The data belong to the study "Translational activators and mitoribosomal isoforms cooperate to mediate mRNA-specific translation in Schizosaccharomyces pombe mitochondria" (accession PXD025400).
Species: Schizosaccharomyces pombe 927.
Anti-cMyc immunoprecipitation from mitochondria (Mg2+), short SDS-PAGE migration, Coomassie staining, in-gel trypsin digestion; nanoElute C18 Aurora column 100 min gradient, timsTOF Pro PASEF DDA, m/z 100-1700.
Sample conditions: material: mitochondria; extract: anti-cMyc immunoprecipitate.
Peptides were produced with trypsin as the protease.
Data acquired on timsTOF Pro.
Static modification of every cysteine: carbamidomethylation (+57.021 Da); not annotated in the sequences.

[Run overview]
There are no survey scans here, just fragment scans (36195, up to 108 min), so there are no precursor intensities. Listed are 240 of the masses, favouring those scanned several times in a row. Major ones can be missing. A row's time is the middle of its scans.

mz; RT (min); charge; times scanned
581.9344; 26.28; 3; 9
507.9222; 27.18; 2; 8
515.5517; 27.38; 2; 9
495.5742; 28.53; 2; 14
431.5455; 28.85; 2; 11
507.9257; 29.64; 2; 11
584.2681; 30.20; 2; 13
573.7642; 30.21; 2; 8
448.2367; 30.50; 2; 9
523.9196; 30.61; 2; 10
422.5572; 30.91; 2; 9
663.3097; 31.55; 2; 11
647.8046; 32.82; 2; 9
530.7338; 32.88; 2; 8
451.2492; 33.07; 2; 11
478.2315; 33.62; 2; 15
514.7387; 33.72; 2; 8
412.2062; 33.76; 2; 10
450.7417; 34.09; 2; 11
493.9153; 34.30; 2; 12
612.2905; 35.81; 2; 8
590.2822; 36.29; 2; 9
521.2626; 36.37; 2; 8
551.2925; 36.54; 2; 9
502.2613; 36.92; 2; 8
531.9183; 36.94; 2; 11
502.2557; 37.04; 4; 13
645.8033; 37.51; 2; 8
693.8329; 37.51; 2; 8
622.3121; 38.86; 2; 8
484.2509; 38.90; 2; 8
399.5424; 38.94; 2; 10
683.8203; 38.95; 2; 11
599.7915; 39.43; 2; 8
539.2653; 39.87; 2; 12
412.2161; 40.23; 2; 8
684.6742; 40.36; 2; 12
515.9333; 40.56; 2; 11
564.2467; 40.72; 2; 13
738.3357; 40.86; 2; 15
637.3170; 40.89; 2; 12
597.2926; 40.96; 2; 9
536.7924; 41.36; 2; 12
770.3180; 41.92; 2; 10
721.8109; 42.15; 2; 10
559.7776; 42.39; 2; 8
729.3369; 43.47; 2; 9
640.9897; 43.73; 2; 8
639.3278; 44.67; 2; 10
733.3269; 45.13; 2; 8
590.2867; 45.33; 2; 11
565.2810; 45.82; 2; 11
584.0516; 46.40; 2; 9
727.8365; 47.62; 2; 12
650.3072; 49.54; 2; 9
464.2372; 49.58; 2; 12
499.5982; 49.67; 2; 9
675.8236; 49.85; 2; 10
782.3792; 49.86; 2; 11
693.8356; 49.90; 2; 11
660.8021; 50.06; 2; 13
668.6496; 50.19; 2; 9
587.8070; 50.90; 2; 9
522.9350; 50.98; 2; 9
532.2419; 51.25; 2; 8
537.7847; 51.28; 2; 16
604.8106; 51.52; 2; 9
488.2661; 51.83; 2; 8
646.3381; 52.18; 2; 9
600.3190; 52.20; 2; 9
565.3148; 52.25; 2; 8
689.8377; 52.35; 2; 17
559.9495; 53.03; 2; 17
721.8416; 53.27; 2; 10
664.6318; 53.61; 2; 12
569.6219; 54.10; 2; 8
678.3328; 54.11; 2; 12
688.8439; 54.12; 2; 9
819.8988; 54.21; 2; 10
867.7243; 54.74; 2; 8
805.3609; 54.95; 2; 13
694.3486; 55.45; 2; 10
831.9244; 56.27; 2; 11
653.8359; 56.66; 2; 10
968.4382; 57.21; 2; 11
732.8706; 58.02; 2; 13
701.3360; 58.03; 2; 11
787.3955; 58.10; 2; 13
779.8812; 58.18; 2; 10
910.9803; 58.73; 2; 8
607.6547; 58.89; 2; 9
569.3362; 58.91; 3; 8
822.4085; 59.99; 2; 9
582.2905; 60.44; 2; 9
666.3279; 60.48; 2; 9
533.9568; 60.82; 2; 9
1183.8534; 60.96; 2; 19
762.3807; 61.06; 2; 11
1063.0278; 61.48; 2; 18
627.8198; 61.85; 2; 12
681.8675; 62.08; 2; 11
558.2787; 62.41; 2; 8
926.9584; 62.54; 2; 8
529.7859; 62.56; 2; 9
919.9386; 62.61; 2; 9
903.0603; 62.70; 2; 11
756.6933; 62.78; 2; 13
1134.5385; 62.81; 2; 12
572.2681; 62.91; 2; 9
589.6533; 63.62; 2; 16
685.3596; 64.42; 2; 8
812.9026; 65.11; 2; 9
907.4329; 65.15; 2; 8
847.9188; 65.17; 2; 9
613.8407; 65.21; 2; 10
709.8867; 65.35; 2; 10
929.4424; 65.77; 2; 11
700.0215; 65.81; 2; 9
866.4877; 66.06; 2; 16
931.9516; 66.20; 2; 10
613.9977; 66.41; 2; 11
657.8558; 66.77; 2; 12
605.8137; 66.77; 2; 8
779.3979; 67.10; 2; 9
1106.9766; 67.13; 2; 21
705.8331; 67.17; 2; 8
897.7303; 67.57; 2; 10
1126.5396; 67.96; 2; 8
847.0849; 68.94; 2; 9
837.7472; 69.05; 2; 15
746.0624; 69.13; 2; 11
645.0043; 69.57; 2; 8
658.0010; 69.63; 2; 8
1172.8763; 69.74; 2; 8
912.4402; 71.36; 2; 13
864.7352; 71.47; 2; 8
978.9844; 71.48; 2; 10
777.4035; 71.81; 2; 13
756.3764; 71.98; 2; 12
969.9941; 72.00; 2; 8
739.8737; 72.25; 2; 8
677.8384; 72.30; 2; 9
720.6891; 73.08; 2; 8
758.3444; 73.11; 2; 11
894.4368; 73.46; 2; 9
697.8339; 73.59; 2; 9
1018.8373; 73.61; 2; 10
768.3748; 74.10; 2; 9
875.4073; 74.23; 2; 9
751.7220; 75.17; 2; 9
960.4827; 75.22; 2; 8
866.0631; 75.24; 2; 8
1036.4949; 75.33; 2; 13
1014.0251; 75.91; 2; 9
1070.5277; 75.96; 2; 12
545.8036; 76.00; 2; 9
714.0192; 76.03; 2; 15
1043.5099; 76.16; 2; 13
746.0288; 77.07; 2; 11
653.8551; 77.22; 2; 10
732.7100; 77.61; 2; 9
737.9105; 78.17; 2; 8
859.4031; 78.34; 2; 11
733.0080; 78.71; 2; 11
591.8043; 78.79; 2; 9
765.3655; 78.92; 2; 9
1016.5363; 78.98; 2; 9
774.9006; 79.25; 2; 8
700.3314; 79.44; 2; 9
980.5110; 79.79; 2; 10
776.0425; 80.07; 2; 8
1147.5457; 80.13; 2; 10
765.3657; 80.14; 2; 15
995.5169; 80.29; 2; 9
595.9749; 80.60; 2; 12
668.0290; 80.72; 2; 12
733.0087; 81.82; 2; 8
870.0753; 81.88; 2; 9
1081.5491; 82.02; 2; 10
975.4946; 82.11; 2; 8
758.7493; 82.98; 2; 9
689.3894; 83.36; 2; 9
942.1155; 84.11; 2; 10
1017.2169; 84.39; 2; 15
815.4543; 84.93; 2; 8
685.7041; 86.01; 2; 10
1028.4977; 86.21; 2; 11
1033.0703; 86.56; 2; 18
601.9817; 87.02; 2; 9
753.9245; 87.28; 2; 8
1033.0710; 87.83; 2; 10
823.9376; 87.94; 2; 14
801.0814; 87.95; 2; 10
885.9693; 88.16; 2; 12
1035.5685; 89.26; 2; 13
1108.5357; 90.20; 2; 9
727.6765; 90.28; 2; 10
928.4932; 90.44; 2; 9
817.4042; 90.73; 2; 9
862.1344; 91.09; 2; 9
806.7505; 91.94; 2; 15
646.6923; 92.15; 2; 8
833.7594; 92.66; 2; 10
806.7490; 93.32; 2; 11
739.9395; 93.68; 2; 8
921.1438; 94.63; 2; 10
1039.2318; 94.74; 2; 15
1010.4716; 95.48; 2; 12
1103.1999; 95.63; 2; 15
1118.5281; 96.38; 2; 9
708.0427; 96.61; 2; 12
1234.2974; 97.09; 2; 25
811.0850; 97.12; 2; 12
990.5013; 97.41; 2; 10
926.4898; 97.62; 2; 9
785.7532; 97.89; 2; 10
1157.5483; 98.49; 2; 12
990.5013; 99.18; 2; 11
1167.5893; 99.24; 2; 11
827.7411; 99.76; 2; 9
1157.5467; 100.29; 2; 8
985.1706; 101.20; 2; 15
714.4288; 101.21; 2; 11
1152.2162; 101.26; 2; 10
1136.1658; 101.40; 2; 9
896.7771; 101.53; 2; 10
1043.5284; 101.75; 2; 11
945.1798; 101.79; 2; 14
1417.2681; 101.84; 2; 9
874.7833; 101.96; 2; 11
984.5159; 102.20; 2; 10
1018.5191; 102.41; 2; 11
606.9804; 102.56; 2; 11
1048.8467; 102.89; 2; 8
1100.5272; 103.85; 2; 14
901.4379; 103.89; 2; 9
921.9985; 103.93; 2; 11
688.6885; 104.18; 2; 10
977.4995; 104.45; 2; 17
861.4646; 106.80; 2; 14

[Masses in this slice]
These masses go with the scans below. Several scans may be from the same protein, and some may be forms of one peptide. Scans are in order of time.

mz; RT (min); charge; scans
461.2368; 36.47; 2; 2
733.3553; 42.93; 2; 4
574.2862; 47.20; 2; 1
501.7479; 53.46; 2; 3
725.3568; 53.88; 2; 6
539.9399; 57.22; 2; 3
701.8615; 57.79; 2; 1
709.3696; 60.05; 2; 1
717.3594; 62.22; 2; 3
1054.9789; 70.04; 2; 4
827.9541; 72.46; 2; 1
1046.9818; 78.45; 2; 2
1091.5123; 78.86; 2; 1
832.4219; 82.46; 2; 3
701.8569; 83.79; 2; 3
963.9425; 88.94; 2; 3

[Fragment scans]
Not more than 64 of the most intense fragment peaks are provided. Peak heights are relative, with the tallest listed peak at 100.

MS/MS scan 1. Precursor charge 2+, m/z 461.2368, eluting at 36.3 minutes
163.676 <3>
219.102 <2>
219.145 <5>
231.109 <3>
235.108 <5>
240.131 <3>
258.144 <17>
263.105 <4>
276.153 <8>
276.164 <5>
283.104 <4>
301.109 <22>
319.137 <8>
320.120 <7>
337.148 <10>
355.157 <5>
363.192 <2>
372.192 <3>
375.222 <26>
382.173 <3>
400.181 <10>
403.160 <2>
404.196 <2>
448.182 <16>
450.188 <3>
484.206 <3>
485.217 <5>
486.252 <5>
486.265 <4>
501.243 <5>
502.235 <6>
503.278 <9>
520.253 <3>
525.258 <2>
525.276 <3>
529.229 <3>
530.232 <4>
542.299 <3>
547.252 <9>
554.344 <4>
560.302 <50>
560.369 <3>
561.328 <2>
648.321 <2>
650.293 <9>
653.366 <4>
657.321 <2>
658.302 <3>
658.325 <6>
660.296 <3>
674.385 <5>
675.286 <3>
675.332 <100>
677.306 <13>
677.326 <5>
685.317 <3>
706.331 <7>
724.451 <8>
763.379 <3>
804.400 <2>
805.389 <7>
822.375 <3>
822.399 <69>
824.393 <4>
Rank 1: VFDGQVEK
Assignment confidence: confident, 99%
Protein: Threonine dehydratase, mitochondrial (SPBC1677.03c, O94634)
Fragment ions: 219.145 a2; 258.144 y2-H2O; 276.153 y2; 320.120 int(FDG); 375.222 y3; 400.181 int(DGQV); 448.182 int(FDGQ); 486.252 y4-NH3; 503.278 y4; 530.232 b5-NH3; 542.299 y5-H2O; 547.252 b5; 560.302 y5; 657.321 y6-H2O; 658.302 y6-NH3; 675.332 y6; 804.400 y7-H2O; 822.399 y7

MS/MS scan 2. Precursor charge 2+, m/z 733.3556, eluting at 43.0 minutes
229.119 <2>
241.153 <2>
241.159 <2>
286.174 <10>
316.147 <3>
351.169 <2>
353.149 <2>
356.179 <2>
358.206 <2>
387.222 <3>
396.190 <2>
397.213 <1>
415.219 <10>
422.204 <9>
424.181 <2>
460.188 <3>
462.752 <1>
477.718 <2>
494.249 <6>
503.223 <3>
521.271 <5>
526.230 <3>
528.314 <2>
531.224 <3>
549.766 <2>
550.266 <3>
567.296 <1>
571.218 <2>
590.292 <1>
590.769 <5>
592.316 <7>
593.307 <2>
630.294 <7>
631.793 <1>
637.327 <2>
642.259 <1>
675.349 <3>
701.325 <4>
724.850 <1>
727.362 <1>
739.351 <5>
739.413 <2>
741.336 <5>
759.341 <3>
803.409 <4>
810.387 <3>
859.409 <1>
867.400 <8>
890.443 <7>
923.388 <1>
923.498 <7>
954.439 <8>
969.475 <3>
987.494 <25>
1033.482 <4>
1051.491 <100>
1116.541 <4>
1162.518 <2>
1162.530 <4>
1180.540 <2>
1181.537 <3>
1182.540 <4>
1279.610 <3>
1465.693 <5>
Rank 1: SVVEPSGAM[Oxidation]AVAGM[Oxidation]K
Assignment confidence: confident, 99%
Protein: Threonine dehydratase, mitochondrial (SPBC1677.03c, O94634)
Fragment ions: 229.119 int(VE); 286.174 b3; 351.169 y3; 358.206 y4-CH4SO; 387.222 a4; 397.213 b4-H2O; 415.219 b4; 422.204 y4; 460.188 int(PSGAM[Oxidation]); 477.718 y10^2; 521.271 y5; 528.314 y6-CH4SO; 531.224 int(PSGAM[Oxidation]A); 590.769 y12^2; 592.316 y6; 631.793 y13-NH3^2; 675.349 y7-CH4SO; 724.850 precursor-NH3^2; 727.362 b8; 739.351 y7; 803.409 y9-CH4SO; 810.387 y8; 867.400 y9; 890.443 y10-CH4SO; 954.439 y10; 987.494 y11-CH4SO; 1033.482 y11-H2O; 1051.491 y11; 1116.541 y12-CH4SO; 1162.518 y12-H2O; 1180.540 y12; 1181.537 y12 isotope; 1182.540 y12 2nd isotope; 1279.610 y13; 1465.693 precursor

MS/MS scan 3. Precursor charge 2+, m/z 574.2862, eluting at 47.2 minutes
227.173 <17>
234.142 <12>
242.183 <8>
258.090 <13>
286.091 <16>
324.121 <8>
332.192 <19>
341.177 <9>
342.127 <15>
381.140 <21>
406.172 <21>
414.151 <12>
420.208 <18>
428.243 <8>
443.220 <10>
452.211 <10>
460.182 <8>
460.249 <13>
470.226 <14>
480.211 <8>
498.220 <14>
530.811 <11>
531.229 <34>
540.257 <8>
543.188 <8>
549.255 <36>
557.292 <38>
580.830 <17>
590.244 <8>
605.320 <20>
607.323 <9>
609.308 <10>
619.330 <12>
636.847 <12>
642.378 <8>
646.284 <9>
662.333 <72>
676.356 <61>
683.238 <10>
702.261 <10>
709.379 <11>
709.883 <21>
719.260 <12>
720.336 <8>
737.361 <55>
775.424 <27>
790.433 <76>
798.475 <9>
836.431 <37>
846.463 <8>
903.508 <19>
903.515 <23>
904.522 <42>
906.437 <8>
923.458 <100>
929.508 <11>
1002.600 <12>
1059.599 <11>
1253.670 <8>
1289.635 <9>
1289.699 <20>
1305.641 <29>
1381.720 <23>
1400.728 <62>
Rank 1: DEGAVGQGSLSK
Assignment confidence: likely, 80%
Other possibilities: anything else (unlikely, 20%)
Protein: Phosphoribosylformylglycinamidine synthase (ade3, O14228), if the peptide is right
Fragment ions: 234.142 y2; 619.330 y6; 676.356 y7; 775.424 y8; 846.463 y9

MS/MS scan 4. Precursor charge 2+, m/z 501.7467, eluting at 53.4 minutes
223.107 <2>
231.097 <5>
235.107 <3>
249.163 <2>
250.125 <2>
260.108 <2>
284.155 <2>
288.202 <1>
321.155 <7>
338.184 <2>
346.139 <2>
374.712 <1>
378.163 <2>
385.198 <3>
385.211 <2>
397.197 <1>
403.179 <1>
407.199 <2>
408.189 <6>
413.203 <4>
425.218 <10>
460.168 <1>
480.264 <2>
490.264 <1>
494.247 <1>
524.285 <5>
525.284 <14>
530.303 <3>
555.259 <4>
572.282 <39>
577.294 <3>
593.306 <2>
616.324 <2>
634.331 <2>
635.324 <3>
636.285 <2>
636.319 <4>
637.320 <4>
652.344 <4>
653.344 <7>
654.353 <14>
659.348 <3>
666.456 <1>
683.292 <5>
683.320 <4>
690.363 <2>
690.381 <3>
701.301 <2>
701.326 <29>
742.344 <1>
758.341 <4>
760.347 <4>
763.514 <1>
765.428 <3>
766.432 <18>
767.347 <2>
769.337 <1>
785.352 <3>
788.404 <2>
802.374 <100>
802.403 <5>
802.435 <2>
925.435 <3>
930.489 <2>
Rank 1: SITEFSYR
Assignment confidence: confident, 99%
Protein: Threonine dehydratase, mitochondrial (SPBC1677.03c, O94634)
Fragment ions: 231.097 int(TE); 235.107 int(FS); 321.155 y2-NH3; 338.184 y2; 407.199 y3-H2O; 408.189 y3-NH3; 413.203 b4-H2O; 425.218 y3; 555.259 y4-NH3; 572.282 y4; 683.320 y5-H2O; 701.326 y5; 785.352 y6-NH3; 802.374 y6

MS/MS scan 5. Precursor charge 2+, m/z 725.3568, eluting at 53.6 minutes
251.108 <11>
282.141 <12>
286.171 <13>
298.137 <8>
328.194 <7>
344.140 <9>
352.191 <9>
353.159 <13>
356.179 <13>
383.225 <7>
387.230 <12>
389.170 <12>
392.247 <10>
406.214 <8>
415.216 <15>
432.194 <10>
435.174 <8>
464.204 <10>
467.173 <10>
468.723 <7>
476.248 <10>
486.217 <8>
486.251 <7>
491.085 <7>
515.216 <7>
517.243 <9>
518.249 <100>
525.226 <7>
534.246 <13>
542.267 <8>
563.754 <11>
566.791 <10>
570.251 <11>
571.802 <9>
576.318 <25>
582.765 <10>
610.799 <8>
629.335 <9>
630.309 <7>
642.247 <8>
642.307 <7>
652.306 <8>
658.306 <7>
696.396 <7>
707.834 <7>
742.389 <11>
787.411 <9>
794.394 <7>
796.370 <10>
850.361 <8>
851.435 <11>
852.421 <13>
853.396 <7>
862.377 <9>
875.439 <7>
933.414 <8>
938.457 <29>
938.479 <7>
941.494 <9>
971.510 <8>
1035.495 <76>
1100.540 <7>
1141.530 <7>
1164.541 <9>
Against scan 2, the neutral mass is about 16.00 Da lighter. Shared peaks include that scan's b3 and b4. Shifted by that mass: that scan's y4 to 406.214, y6 to 576.318, y8 to 794.394, y10 to 938.457, y11 to 1035.495.
Rank 1: SVVEPSGAM[Oxidation]AVAGMK
Assignment confidence: probable, 90%
Protein: Threonine dehydratase, mitochondrial (SPBC1677.03c, O94634)
Fragment ions: 286.171 b3; 406.214 y4; 415.216 b4; 486.251 y11-CH4SO^2; 518.249 y11^2; 576.318 y6; 582.765 y12^2; 787.411 y9-CH4SO; 794.394 y8; 938.457 y10; 1035.495 y11; 1100.540 y12-CH4SO; 1164.541 y12

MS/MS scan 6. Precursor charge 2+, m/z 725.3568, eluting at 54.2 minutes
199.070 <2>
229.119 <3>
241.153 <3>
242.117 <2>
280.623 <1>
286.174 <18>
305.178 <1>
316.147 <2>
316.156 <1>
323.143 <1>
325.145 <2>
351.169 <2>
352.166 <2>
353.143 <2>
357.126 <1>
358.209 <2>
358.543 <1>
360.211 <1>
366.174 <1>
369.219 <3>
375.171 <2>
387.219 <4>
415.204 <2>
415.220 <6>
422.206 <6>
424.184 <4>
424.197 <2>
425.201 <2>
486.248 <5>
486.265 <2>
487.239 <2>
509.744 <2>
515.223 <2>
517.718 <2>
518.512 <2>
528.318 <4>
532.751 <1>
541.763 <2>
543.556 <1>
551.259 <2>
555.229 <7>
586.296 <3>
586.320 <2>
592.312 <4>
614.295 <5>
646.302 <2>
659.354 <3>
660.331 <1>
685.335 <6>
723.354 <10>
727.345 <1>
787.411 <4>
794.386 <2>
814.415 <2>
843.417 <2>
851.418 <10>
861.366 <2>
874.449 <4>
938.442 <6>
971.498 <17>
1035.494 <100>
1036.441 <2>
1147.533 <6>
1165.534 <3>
Same precursor as scan 5. A modification may sit on another residue here, which would move the fragments between the two sites. Recurring here: scan 5's b3, b4, y8, y10 and y11.
Rank 1: SVVEPSGAMAVAGM[Oxidation]K
Assignment confidence: confident, 99%
Protein: Threonine dehydratase, mitochondrial (SPBC1677.03c, O94634)
Fragment ions: 229.119 int(VE); 286.174 b3; 351.169 y3; 358.209 y4-CH4SO; 375.171 int(VAGM[Oxidation]); 415.220 b4; 422.206 y4; 509.744 y11-NH3^2; 592.312 y6; 659.354 y7-CH4SO; 723.354 y7; 787.411 y9-CH4SO; 794.386 y8; 851.418 y9; 874.449 y10-CH4SO; 938.442 y10; 971.498 y11-CH4SO; 1035.494 y11

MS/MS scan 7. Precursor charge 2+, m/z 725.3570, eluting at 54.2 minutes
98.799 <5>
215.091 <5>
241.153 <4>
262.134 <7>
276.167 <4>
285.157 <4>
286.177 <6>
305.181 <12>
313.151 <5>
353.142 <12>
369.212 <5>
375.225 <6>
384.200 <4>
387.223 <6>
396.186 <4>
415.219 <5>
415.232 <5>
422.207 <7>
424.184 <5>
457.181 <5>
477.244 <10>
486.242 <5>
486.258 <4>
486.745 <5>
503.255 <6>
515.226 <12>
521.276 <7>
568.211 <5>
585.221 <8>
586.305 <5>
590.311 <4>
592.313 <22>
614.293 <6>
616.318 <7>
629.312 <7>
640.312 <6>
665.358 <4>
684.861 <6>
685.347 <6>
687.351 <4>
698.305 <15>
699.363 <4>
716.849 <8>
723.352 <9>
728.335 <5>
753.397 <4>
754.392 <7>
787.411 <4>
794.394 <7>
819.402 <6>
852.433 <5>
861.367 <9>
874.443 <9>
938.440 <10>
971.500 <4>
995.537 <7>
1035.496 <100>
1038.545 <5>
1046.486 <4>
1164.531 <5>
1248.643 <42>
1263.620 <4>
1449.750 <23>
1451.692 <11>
The same precursor as scan 5. A modification may sit on another residue here, which would move the fragments between the two sites. Recurring here: scan 5's b3, b4, y8, y10, y11 and y12.
Rank 1: SVVEPSGAMAVAGM[Oxidation]K
Assignment confidence: confident, 99%
Protein: Threonine dehydratase, mitochondrial (SPBC1677.03c, O94634)
Fragment ions: 286.177 b3; 313.151 int(PSGA); 387.223 a4; 415.219 b4; 422.207 y4; 515.226 int(PSGAMA); 521.276 y5; 592.313 y6; 716.849 precursor-NH3^2; 723.352 y7; 787.411 y9-CH4SO; 794.394 y8; 874.443 y10-CH4SO; 938.440 y10; 971.500 y11-CH4SO; 1035.496 y11; 1164.531 y12; 1263.620 y13

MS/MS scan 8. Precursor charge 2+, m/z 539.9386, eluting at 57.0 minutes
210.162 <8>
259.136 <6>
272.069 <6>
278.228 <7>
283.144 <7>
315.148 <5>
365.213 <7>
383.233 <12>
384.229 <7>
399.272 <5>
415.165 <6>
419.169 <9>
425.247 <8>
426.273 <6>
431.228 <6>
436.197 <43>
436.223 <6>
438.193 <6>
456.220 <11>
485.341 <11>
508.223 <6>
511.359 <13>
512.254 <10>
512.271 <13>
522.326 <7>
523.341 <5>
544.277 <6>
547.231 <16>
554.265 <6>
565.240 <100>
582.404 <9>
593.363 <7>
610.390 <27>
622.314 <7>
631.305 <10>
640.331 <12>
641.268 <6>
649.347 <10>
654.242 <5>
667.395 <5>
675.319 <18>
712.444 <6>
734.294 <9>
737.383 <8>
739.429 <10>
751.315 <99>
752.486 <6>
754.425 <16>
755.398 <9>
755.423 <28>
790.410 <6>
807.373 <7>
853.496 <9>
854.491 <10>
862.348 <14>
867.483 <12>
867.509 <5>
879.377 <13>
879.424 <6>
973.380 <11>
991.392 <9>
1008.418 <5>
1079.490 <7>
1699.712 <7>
Rank 1: unidentified

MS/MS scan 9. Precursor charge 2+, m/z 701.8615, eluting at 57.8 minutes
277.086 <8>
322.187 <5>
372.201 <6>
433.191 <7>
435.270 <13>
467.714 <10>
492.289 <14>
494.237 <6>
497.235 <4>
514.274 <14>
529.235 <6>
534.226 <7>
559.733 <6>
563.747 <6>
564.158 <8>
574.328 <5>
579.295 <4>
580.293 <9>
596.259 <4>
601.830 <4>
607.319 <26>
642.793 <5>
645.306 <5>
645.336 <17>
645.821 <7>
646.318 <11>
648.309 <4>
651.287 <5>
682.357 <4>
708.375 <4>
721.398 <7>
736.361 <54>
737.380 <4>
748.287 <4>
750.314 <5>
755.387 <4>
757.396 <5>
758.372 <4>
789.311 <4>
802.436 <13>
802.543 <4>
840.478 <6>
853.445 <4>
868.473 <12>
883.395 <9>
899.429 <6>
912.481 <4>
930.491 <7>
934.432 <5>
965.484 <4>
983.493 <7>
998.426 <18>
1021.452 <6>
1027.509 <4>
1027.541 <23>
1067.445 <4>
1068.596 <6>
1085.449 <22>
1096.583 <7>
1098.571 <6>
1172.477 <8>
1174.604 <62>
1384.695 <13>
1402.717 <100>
Rank 1: LDFPERPGALCK
Assignment confidence: confident, 99%
Protein: Threonine dehydratase, mitochondrial (SPBC1677.03c, O94634)
Fragment ions: 514.274 y9^2; 579.295 y10-NH3^2; 645.336 y6; 758.372 b6; 912.481 y8-H2O; 930.491 y8; 965.484 b9-H2O; 983.493 b9; 1027.541 y9; 1096.583 b10; 1174.604 y10; 1402.717 precursor

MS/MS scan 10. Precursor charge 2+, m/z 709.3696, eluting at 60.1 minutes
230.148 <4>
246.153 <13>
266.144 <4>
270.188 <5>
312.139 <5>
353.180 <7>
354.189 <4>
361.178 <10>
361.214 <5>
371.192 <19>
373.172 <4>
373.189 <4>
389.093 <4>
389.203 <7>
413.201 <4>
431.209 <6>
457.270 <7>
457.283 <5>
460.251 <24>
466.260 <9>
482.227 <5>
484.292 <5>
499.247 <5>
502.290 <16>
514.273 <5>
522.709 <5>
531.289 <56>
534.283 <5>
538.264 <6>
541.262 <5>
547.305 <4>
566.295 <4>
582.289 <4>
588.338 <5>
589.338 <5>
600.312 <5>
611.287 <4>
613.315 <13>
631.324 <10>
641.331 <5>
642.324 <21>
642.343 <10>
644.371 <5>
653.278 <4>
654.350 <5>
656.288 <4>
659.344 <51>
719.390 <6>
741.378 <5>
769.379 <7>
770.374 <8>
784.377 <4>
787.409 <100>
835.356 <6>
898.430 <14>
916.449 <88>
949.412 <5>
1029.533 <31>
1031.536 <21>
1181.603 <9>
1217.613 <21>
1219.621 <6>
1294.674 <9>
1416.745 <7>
Rank 1: SLSTLEQQAVDAR
Assignment confidence: confident, 99%
Protein: Nucleoporin nup146 (nup146, Q09847)
Fragment ions: 246.153 y2; 361.178 y3; 371.192 b4-H2O; 389.203 b4; 460.251 y4; 499.247 int(LEQQ); 502.290 b5; 531.289 y5; 600.312 y11-H2O^2; 613.315 b6-H2O; 631.324 b6; 641.331 y6-H2O; 642.324 y6-NH3; 659.344 y6; 741.378 b7-H2O; 770.374 y7-NH3; 787.409 y7; 898.430 y8-H2O; 916.449 y8; 1029.533 y9; 1217.613 y11

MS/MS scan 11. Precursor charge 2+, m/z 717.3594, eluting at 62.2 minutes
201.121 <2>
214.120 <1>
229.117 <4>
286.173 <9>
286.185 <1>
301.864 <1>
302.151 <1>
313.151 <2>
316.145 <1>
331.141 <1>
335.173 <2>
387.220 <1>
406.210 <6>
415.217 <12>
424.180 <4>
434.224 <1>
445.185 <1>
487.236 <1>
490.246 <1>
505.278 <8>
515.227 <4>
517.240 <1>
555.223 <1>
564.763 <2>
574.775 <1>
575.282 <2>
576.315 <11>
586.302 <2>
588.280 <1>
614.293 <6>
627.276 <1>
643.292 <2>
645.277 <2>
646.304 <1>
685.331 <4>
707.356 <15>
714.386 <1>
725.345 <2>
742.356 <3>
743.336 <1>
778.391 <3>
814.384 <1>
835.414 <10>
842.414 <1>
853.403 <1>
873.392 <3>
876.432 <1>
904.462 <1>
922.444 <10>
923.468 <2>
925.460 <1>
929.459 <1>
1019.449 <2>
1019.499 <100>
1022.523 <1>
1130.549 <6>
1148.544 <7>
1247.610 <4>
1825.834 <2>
Against scan 5, this peptide measures about 15.99 Da lighter. Shared peaks include that scan's b3, b4, y4 and y6. Shifted by that mass, divided by the ion's charge: scan 5's y8 to 778.391, y10 to 922.444, y11 to 1019.499, y12 to 1148.544, y12^2 to 574.775.
Rank 1: SVVEPSGAMAVAGMK
Assignment confidence: confident, 99%
Protein: Threonine dehydratase, mitochondrial (SPBC1677.03c, O94634)
Fragment ions: 201.121 int(VE-CO); 229.117 int(VE); 286.173 b3; 302.151 int(MAV); 313.151 int(PSGA); 331.141 int(GAMA); 335.173 y3; 387.220 a4; 406.210 y4; 415.217 b4; 505.278 y5; 515.227 int(PSGAMA); 574.775 y12^2; 576.315 y6; 707.356 y7; 778.391 y8; 835.414 y9; 922.444 y10; 1019.499 y11; 1148.544 y12; 1247.610 y13

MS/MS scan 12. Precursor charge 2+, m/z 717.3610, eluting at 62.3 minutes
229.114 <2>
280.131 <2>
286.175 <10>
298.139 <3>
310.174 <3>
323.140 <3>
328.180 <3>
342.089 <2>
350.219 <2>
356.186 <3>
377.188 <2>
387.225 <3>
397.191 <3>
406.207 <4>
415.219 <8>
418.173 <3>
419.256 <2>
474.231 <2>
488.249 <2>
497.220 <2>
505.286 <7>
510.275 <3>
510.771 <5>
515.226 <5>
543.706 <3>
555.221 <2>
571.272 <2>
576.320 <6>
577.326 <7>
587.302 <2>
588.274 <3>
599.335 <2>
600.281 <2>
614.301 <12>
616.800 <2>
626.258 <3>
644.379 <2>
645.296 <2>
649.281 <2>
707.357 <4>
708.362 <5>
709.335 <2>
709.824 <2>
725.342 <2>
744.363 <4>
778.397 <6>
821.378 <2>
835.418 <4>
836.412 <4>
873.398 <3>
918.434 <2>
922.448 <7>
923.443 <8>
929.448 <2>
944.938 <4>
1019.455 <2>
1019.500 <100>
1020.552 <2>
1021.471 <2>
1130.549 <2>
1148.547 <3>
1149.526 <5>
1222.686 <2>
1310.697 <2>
Same precursor as scan 11 and at about the same time. Recurring here: scan 11's y5, y6, y7, y8, y9, y10, y11 and y12.
Rank 1: SVVEPSGAMAVAGMK
Assignment confidence: confident, 99%
Protein: Threonine dehydratase, mitochondrial (SPBC1677.03c, O94634)
Fragment ions: 286.175 b3; 387.225 a4; 406.207 y4; 415.219 b4; 488.249 y5-NH3; 505.286 y5; 515.226 int(PSGAMA); 576.320 y6; 707.357 y7; 708.362 precursor-H2O^2; 778.397 y8; 835.418 y9; 922.448 y10; 923.443 y10 isotope; 929.448 b10; 1019.500 y11; 1130.549 y12-H2O; 1148.547 y12

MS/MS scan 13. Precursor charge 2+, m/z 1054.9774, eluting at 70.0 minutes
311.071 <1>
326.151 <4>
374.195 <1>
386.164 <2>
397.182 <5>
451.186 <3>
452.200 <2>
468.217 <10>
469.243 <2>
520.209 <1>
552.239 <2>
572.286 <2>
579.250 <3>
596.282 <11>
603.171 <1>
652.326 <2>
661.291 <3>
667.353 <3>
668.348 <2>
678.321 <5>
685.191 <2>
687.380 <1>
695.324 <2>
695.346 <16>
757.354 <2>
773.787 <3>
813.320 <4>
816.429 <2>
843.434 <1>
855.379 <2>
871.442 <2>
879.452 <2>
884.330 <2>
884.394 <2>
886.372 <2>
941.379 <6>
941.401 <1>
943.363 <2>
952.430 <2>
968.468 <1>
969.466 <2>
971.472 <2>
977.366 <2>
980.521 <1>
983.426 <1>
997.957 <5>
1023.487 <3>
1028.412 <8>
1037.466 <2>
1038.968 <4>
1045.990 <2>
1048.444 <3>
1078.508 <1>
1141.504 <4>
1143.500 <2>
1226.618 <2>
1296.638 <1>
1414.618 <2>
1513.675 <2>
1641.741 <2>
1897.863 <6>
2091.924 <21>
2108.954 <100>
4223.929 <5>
Rank 1: NPNAAQVCILSGANM[Oxidation]DFDR
Assignment confidence: confident, 99%
Protein: Threonine dehydratase, mitochondrial (SPBC1677.03c, O94634)
Fragment ions: 326.151 b3; 397.182 b4; 451.186 b5-NH3; 468.217 b5; 552.239 y4; 579.250 b6-NH3; 596.282 b6; 667.353 a7; 678.321 b7-NH3; 695.346 b7; 757.354 y13^2; 813.320 y6; 855.379 b8; 941.379 y8; 968.468 b9; 997.957 y18^2; 1028.412 y9; 1045.990 precursor-H2O^2; 1141.504 y10; 1296.638 b13; 1414.618 y12; 1513.675 y13; 1641.741 y14; 1897.863 y17; 2108.954 precursor

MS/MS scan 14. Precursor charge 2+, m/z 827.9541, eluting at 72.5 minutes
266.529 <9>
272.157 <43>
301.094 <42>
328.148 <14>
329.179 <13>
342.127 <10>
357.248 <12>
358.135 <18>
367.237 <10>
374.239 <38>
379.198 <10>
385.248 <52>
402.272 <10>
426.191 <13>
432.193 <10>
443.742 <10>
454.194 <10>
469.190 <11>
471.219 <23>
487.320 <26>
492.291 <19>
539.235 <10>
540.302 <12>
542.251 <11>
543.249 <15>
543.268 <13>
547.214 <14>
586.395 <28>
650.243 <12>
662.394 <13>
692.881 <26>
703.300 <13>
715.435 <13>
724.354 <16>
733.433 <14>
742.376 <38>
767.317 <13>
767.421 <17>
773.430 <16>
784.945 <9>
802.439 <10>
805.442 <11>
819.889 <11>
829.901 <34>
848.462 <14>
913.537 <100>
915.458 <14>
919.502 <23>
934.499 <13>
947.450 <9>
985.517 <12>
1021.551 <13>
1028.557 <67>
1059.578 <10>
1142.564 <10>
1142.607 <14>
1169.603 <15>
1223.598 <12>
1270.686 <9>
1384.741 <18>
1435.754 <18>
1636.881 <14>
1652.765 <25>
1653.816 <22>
Rank 1: SLALQNDPTEVIQVK
Assignment confidence: confident, 99%
Protein: Integral inner nuclear membrane protein ima1 (IMA1, O13681)
Fragment ions: 272.157 b3; 357.248 a4; 358.135 int(QND); 367.237 b4-H2O; 374.239 y3; 385.248 b4; 471.219 int(LQND); 487.320 y4; 540.302 int(PTEVI); 586.395 y5; 715.435 y6; 724.354 b7-H2O; 742.376 b7; 913.537 y8; 1028.557 y9; 1142.607 y10; 1270.686 y11
Likely also present: ASCIDSTADAAVVFAR (2+, m/z 827.39): 432.193 b4; 492.291 y4; 733.433 y7; 848.462 y8; 919.502 y9

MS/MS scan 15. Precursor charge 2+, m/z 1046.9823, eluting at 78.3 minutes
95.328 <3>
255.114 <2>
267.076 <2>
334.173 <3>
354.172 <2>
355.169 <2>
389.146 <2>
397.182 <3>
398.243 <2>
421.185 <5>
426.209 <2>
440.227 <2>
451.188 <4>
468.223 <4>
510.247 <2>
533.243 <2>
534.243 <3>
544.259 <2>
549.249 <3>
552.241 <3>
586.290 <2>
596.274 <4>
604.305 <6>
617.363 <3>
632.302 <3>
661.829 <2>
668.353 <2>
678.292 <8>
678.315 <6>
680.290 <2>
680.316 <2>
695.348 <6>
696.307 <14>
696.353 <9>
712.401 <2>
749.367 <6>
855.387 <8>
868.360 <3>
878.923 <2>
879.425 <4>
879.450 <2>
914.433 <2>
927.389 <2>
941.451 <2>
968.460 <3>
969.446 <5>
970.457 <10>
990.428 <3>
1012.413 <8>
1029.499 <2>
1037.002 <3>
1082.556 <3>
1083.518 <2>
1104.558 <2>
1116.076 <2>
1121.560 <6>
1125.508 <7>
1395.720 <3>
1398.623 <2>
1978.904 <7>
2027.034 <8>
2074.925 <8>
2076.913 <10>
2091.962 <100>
Relative to scan 13, the neutral mass is about 15.99 Da lighter. The peaks in common include that scan's b4, b5, b6, b7, b8, b9 and y4. Moved by the same mass: that scan's y9 to 1012.413, y10 to 1125.508, y12 to 1398.623.
Rank 1: NPNAAQVCILSGANMDFDR
Assignment confidence: confident, 99%
Protein: Threonine dehydratase, mitochondrial (SPBC1677.03c, O94634)
Fragment ions: 397.182 b4; 440.227 a5; 451.188 b5-NH3; 468.223 b5; 552.241 y4; 596.274 b6; 678.315 b7-NH3; 695.348 b7; 855.387 b8; 868.360 y7; 941.451 y17^2; 968.460 b9; 1012.413 y9; 1125.508 y10; 1398.623 y12; 1978.904 y18

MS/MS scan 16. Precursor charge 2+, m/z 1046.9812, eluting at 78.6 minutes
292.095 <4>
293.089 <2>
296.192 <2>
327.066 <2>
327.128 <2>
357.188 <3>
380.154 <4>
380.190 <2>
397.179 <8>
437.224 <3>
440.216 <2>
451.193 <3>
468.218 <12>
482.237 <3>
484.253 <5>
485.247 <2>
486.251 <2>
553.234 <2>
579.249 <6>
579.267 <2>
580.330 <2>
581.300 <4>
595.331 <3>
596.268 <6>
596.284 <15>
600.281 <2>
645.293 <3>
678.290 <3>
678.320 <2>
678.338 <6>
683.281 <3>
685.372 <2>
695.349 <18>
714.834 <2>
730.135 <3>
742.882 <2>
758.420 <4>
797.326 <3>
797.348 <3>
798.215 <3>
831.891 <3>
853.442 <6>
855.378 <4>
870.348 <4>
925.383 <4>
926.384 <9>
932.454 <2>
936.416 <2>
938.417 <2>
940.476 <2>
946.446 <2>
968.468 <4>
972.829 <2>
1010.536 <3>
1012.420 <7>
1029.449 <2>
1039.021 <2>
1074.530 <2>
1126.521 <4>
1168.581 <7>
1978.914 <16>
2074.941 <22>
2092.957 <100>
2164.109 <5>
The same precursor as scan 15 and at about the same time. The peaks in common include that scan's b4, b5, b6, b7, b8, b9, y9 and y18.
Rank 1: NPNAAQVCILSGANMDFDR
Assignment confidence: confident, 99%
Protein: Threonine dehydratase, mitochondrial (SPBC1677.03c, O94634)
Fragment ions: 380.154 b4-NH3; 397.179 b4; 451.193 b5-NH3; 468.218 b5; 482.237 int(PNAAQ); 579.249 b6-NH3; 596.284 b6; 678.320 b7-NH3; 683.281 y5; 695.349 b7; 797.326 y6; 855.378 b8; 925.383 y8; 968.468 b9; 1012.420 y9; 1168.581 b11; 1978.914 y18; 2092.957 precursor

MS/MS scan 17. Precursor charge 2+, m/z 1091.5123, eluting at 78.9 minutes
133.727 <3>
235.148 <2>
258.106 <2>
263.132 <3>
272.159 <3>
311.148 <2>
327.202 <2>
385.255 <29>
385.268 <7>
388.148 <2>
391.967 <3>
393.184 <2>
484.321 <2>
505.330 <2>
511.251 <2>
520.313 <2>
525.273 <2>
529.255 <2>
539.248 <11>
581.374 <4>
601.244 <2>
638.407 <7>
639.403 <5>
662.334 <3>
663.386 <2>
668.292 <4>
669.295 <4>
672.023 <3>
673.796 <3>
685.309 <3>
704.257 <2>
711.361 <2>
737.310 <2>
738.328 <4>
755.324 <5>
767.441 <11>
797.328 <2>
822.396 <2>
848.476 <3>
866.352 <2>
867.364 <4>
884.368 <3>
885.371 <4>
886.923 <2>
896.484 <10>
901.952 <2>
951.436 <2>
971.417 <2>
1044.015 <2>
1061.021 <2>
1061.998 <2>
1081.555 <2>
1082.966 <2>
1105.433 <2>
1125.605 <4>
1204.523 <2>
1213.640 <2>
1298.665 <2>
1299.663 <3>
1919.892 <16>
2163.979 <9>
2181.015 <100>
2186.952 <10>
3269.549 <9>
Rank 1: YVFEESESSDLEEGPVPLR
Assignment confidence: confident, 99%
Protein: Nucleoporin nup146 (nup146, Q09847)
Fragment ions: 235.148 a2; 385.255 y3; 484.321 y4; 511.251 a4; 539.248 b4; 581.374 y5; 638.407 y6; 668.292 b5; 737.310 b6-H2O; 755.324 b6; 767.441 y7; 822.396 y15^2; 866.352 b7-H2O; 884.368 b7; 885.371 b7 isotope; 886.923 y16^2; 896.484 y8; 951.436 y17-H2O^2; 971.417 b8; 1298.665 y12; 1299.663 y12 isotope; 1919.892 y17

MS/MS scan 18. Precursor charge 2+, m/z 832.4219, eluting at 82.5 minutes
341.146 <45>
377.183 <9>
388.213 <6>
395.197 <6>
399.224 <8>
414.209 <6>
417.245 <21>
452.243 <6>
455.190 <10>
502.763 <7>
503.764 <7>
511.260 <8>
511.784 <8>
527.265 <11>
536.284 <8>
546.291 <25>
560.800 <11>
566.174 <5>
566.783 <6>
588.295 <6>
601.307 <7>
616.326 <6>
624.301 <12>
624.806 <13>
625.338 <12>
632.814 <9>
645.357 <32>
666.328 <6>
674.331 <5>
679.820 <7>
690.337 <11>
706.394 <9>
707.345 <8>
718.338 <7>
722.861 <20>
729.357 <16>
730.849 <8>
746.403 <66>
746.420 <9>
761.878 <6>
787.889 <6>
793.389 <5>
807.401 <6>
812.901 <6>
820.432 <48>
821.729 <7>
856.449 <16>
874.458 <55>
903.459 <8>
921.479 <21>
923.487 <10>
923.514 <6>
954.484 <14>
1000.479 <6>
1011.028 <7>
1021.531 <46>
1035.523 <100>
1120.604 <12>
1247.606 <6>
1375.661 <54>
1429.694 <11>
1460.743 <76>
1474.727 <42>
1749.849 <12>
Rank 1: no peptide assigned

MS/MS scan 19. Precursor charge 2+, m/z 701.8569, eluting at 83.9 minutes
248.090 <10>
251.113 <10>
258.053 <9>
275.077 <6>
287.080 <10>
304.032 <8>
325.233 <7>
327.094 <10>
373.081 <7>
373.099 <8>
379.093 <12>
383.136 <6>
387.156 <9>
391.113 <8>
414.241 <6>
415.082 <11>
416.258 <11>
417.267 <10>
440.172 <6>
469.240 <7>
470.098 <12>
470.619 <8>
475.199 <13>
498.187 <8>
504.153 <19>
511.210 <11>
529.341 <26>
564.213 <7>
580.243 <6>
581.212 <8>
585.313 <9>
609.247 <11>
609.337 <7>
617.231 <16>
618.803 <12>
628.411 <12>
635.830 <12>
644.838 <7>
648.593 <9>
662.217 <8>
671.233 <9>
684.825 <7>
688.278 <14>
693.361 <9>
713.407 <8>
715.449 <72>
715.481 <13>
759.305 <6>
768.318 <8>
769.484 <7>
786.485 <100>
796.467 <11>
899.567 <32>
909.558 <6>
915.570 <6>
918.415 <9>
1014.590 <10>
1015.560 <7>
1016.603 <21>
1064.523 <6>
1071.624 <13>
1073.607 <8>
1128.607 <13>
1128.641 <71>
Rank 1: NCGGDIASVLAGLR
Assignment confidence: confident, 99%
Protein: Threonine dehydratase, mitochondrial (SPBC1677.03c, O94634)
Fragment ions: 258.053 b2-NH3; 275.077 b2; 416.258 y4; 504.153 b5; 529.341 y5; 617.231 b6; 628.411 y6; 635.830 y13-H2O^2; 644.838 y13^2; 671.233 b7-NH3; 688.278 b7; 715.449 y7; 786.485 y8; 899.567 y9; 1014.590 y10; 1071.624 y11; 1128.641 y12

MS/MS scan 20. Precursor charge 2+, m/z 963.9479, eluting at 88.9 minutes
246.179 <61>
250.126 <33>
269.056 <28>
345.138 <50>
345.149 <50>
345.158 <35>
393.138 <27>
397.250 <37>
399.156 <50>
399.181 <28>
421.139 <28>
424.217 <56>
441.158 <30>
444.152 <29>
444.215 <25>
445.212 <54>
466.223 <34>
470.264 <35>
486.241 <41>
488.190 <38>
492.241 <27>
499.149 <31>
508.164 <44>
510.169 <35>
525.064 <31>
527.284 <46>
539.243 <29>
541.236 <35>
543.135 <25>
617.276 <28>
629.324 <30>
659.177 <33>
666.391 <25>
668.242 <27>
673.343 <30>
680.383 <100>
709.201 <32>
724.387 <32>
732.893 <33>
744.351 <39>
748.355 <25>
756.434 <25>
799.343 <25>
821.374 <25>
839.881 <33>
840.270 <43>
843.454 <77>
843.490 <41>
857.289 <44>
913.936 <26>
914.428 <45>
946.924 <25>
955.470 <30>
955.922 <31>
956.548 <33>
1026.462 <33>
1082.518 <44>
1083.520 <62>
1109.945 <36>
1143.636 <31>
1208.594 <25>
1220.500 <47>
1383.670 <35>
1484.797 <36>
Rank 1: YDNDDYANIYTSFVVK
Assignment confidence: probable, 90%
Protein: Threonine dehydratase, mitochondrial (SPBC1677.03c, O94634)
Fragment ions: 246.179 y2; 393.138 b3; 470.264 y8-NH3^2; 508.164 b4; 527.284 y9-NH3^2; 840.270 b7-NH3; 843.454 y7; 857.289 b7

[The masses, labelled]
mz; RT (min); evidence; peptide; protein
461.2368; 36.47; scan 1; VFDGQVEK; SPBC1677.03c
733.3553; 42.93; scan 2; SVVEPSGAM[Oxidation]AVAGM[Oxidation]K; SPBC1677.03c
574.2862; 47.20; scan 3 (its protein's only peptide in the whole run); DEGAVGQGSLSK (uncertain); ade3, if the peptide is right (rests on one peptide)
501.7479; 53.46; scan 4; SITEFSYR; SPBC1677.03c
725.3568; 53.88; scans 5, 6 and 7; SVVEPSGAMAVAGM[Oxidation]K; SPBC1677.03c
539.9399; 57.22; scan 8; not assigned; -
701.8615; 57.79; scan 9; LDFPERPGALCK; SPBC1677.03c
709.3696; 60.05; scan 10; SLSTLEQQAVDAR; nup146
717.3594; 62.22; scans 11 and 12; SVVEPSGAMAVAGMK; SPBC1677.03c
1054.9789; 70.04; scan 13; NPNAAQVCILSGANM[Oxidation]DFDR; SPBC1677.03c
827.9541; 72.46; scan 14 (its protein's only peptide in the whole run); SLALQNDPTEVIQVK; IMA1 (rests on one peptide)
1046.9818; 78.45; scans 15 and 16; NPNAAQVCILSGANMDFDR; SPBC1677.03c
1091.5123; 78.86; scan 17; YVFEESESSDLEEGPVPLR; nup146
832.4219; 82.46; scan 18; not assigned; -
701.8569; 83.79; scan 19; NCGGDIASVLAGLR; SPBC1677.03c
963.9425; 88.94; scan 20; YDNDDYANIYTSFVVK; SPBC1677.03c

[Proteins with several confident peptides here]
- Scans 1, 2, 4, 5, 6, 7, 9, 11, 12, 13, 15, 16, 19 and 20: 7 peptides of Threonine dehydratase, mitochondrial (SPBC1677.03c, O94634). These scans cover residues 367-381, 391-409, 449-472, 523-534 and 552-573 of its 600 residues.
- Scans 10 and 17: 2 peptides of Nucleoporin nup146 (nup146, Q09847). These scans cover residues 1036-1054 and 1208-1220 of its 1325 residues.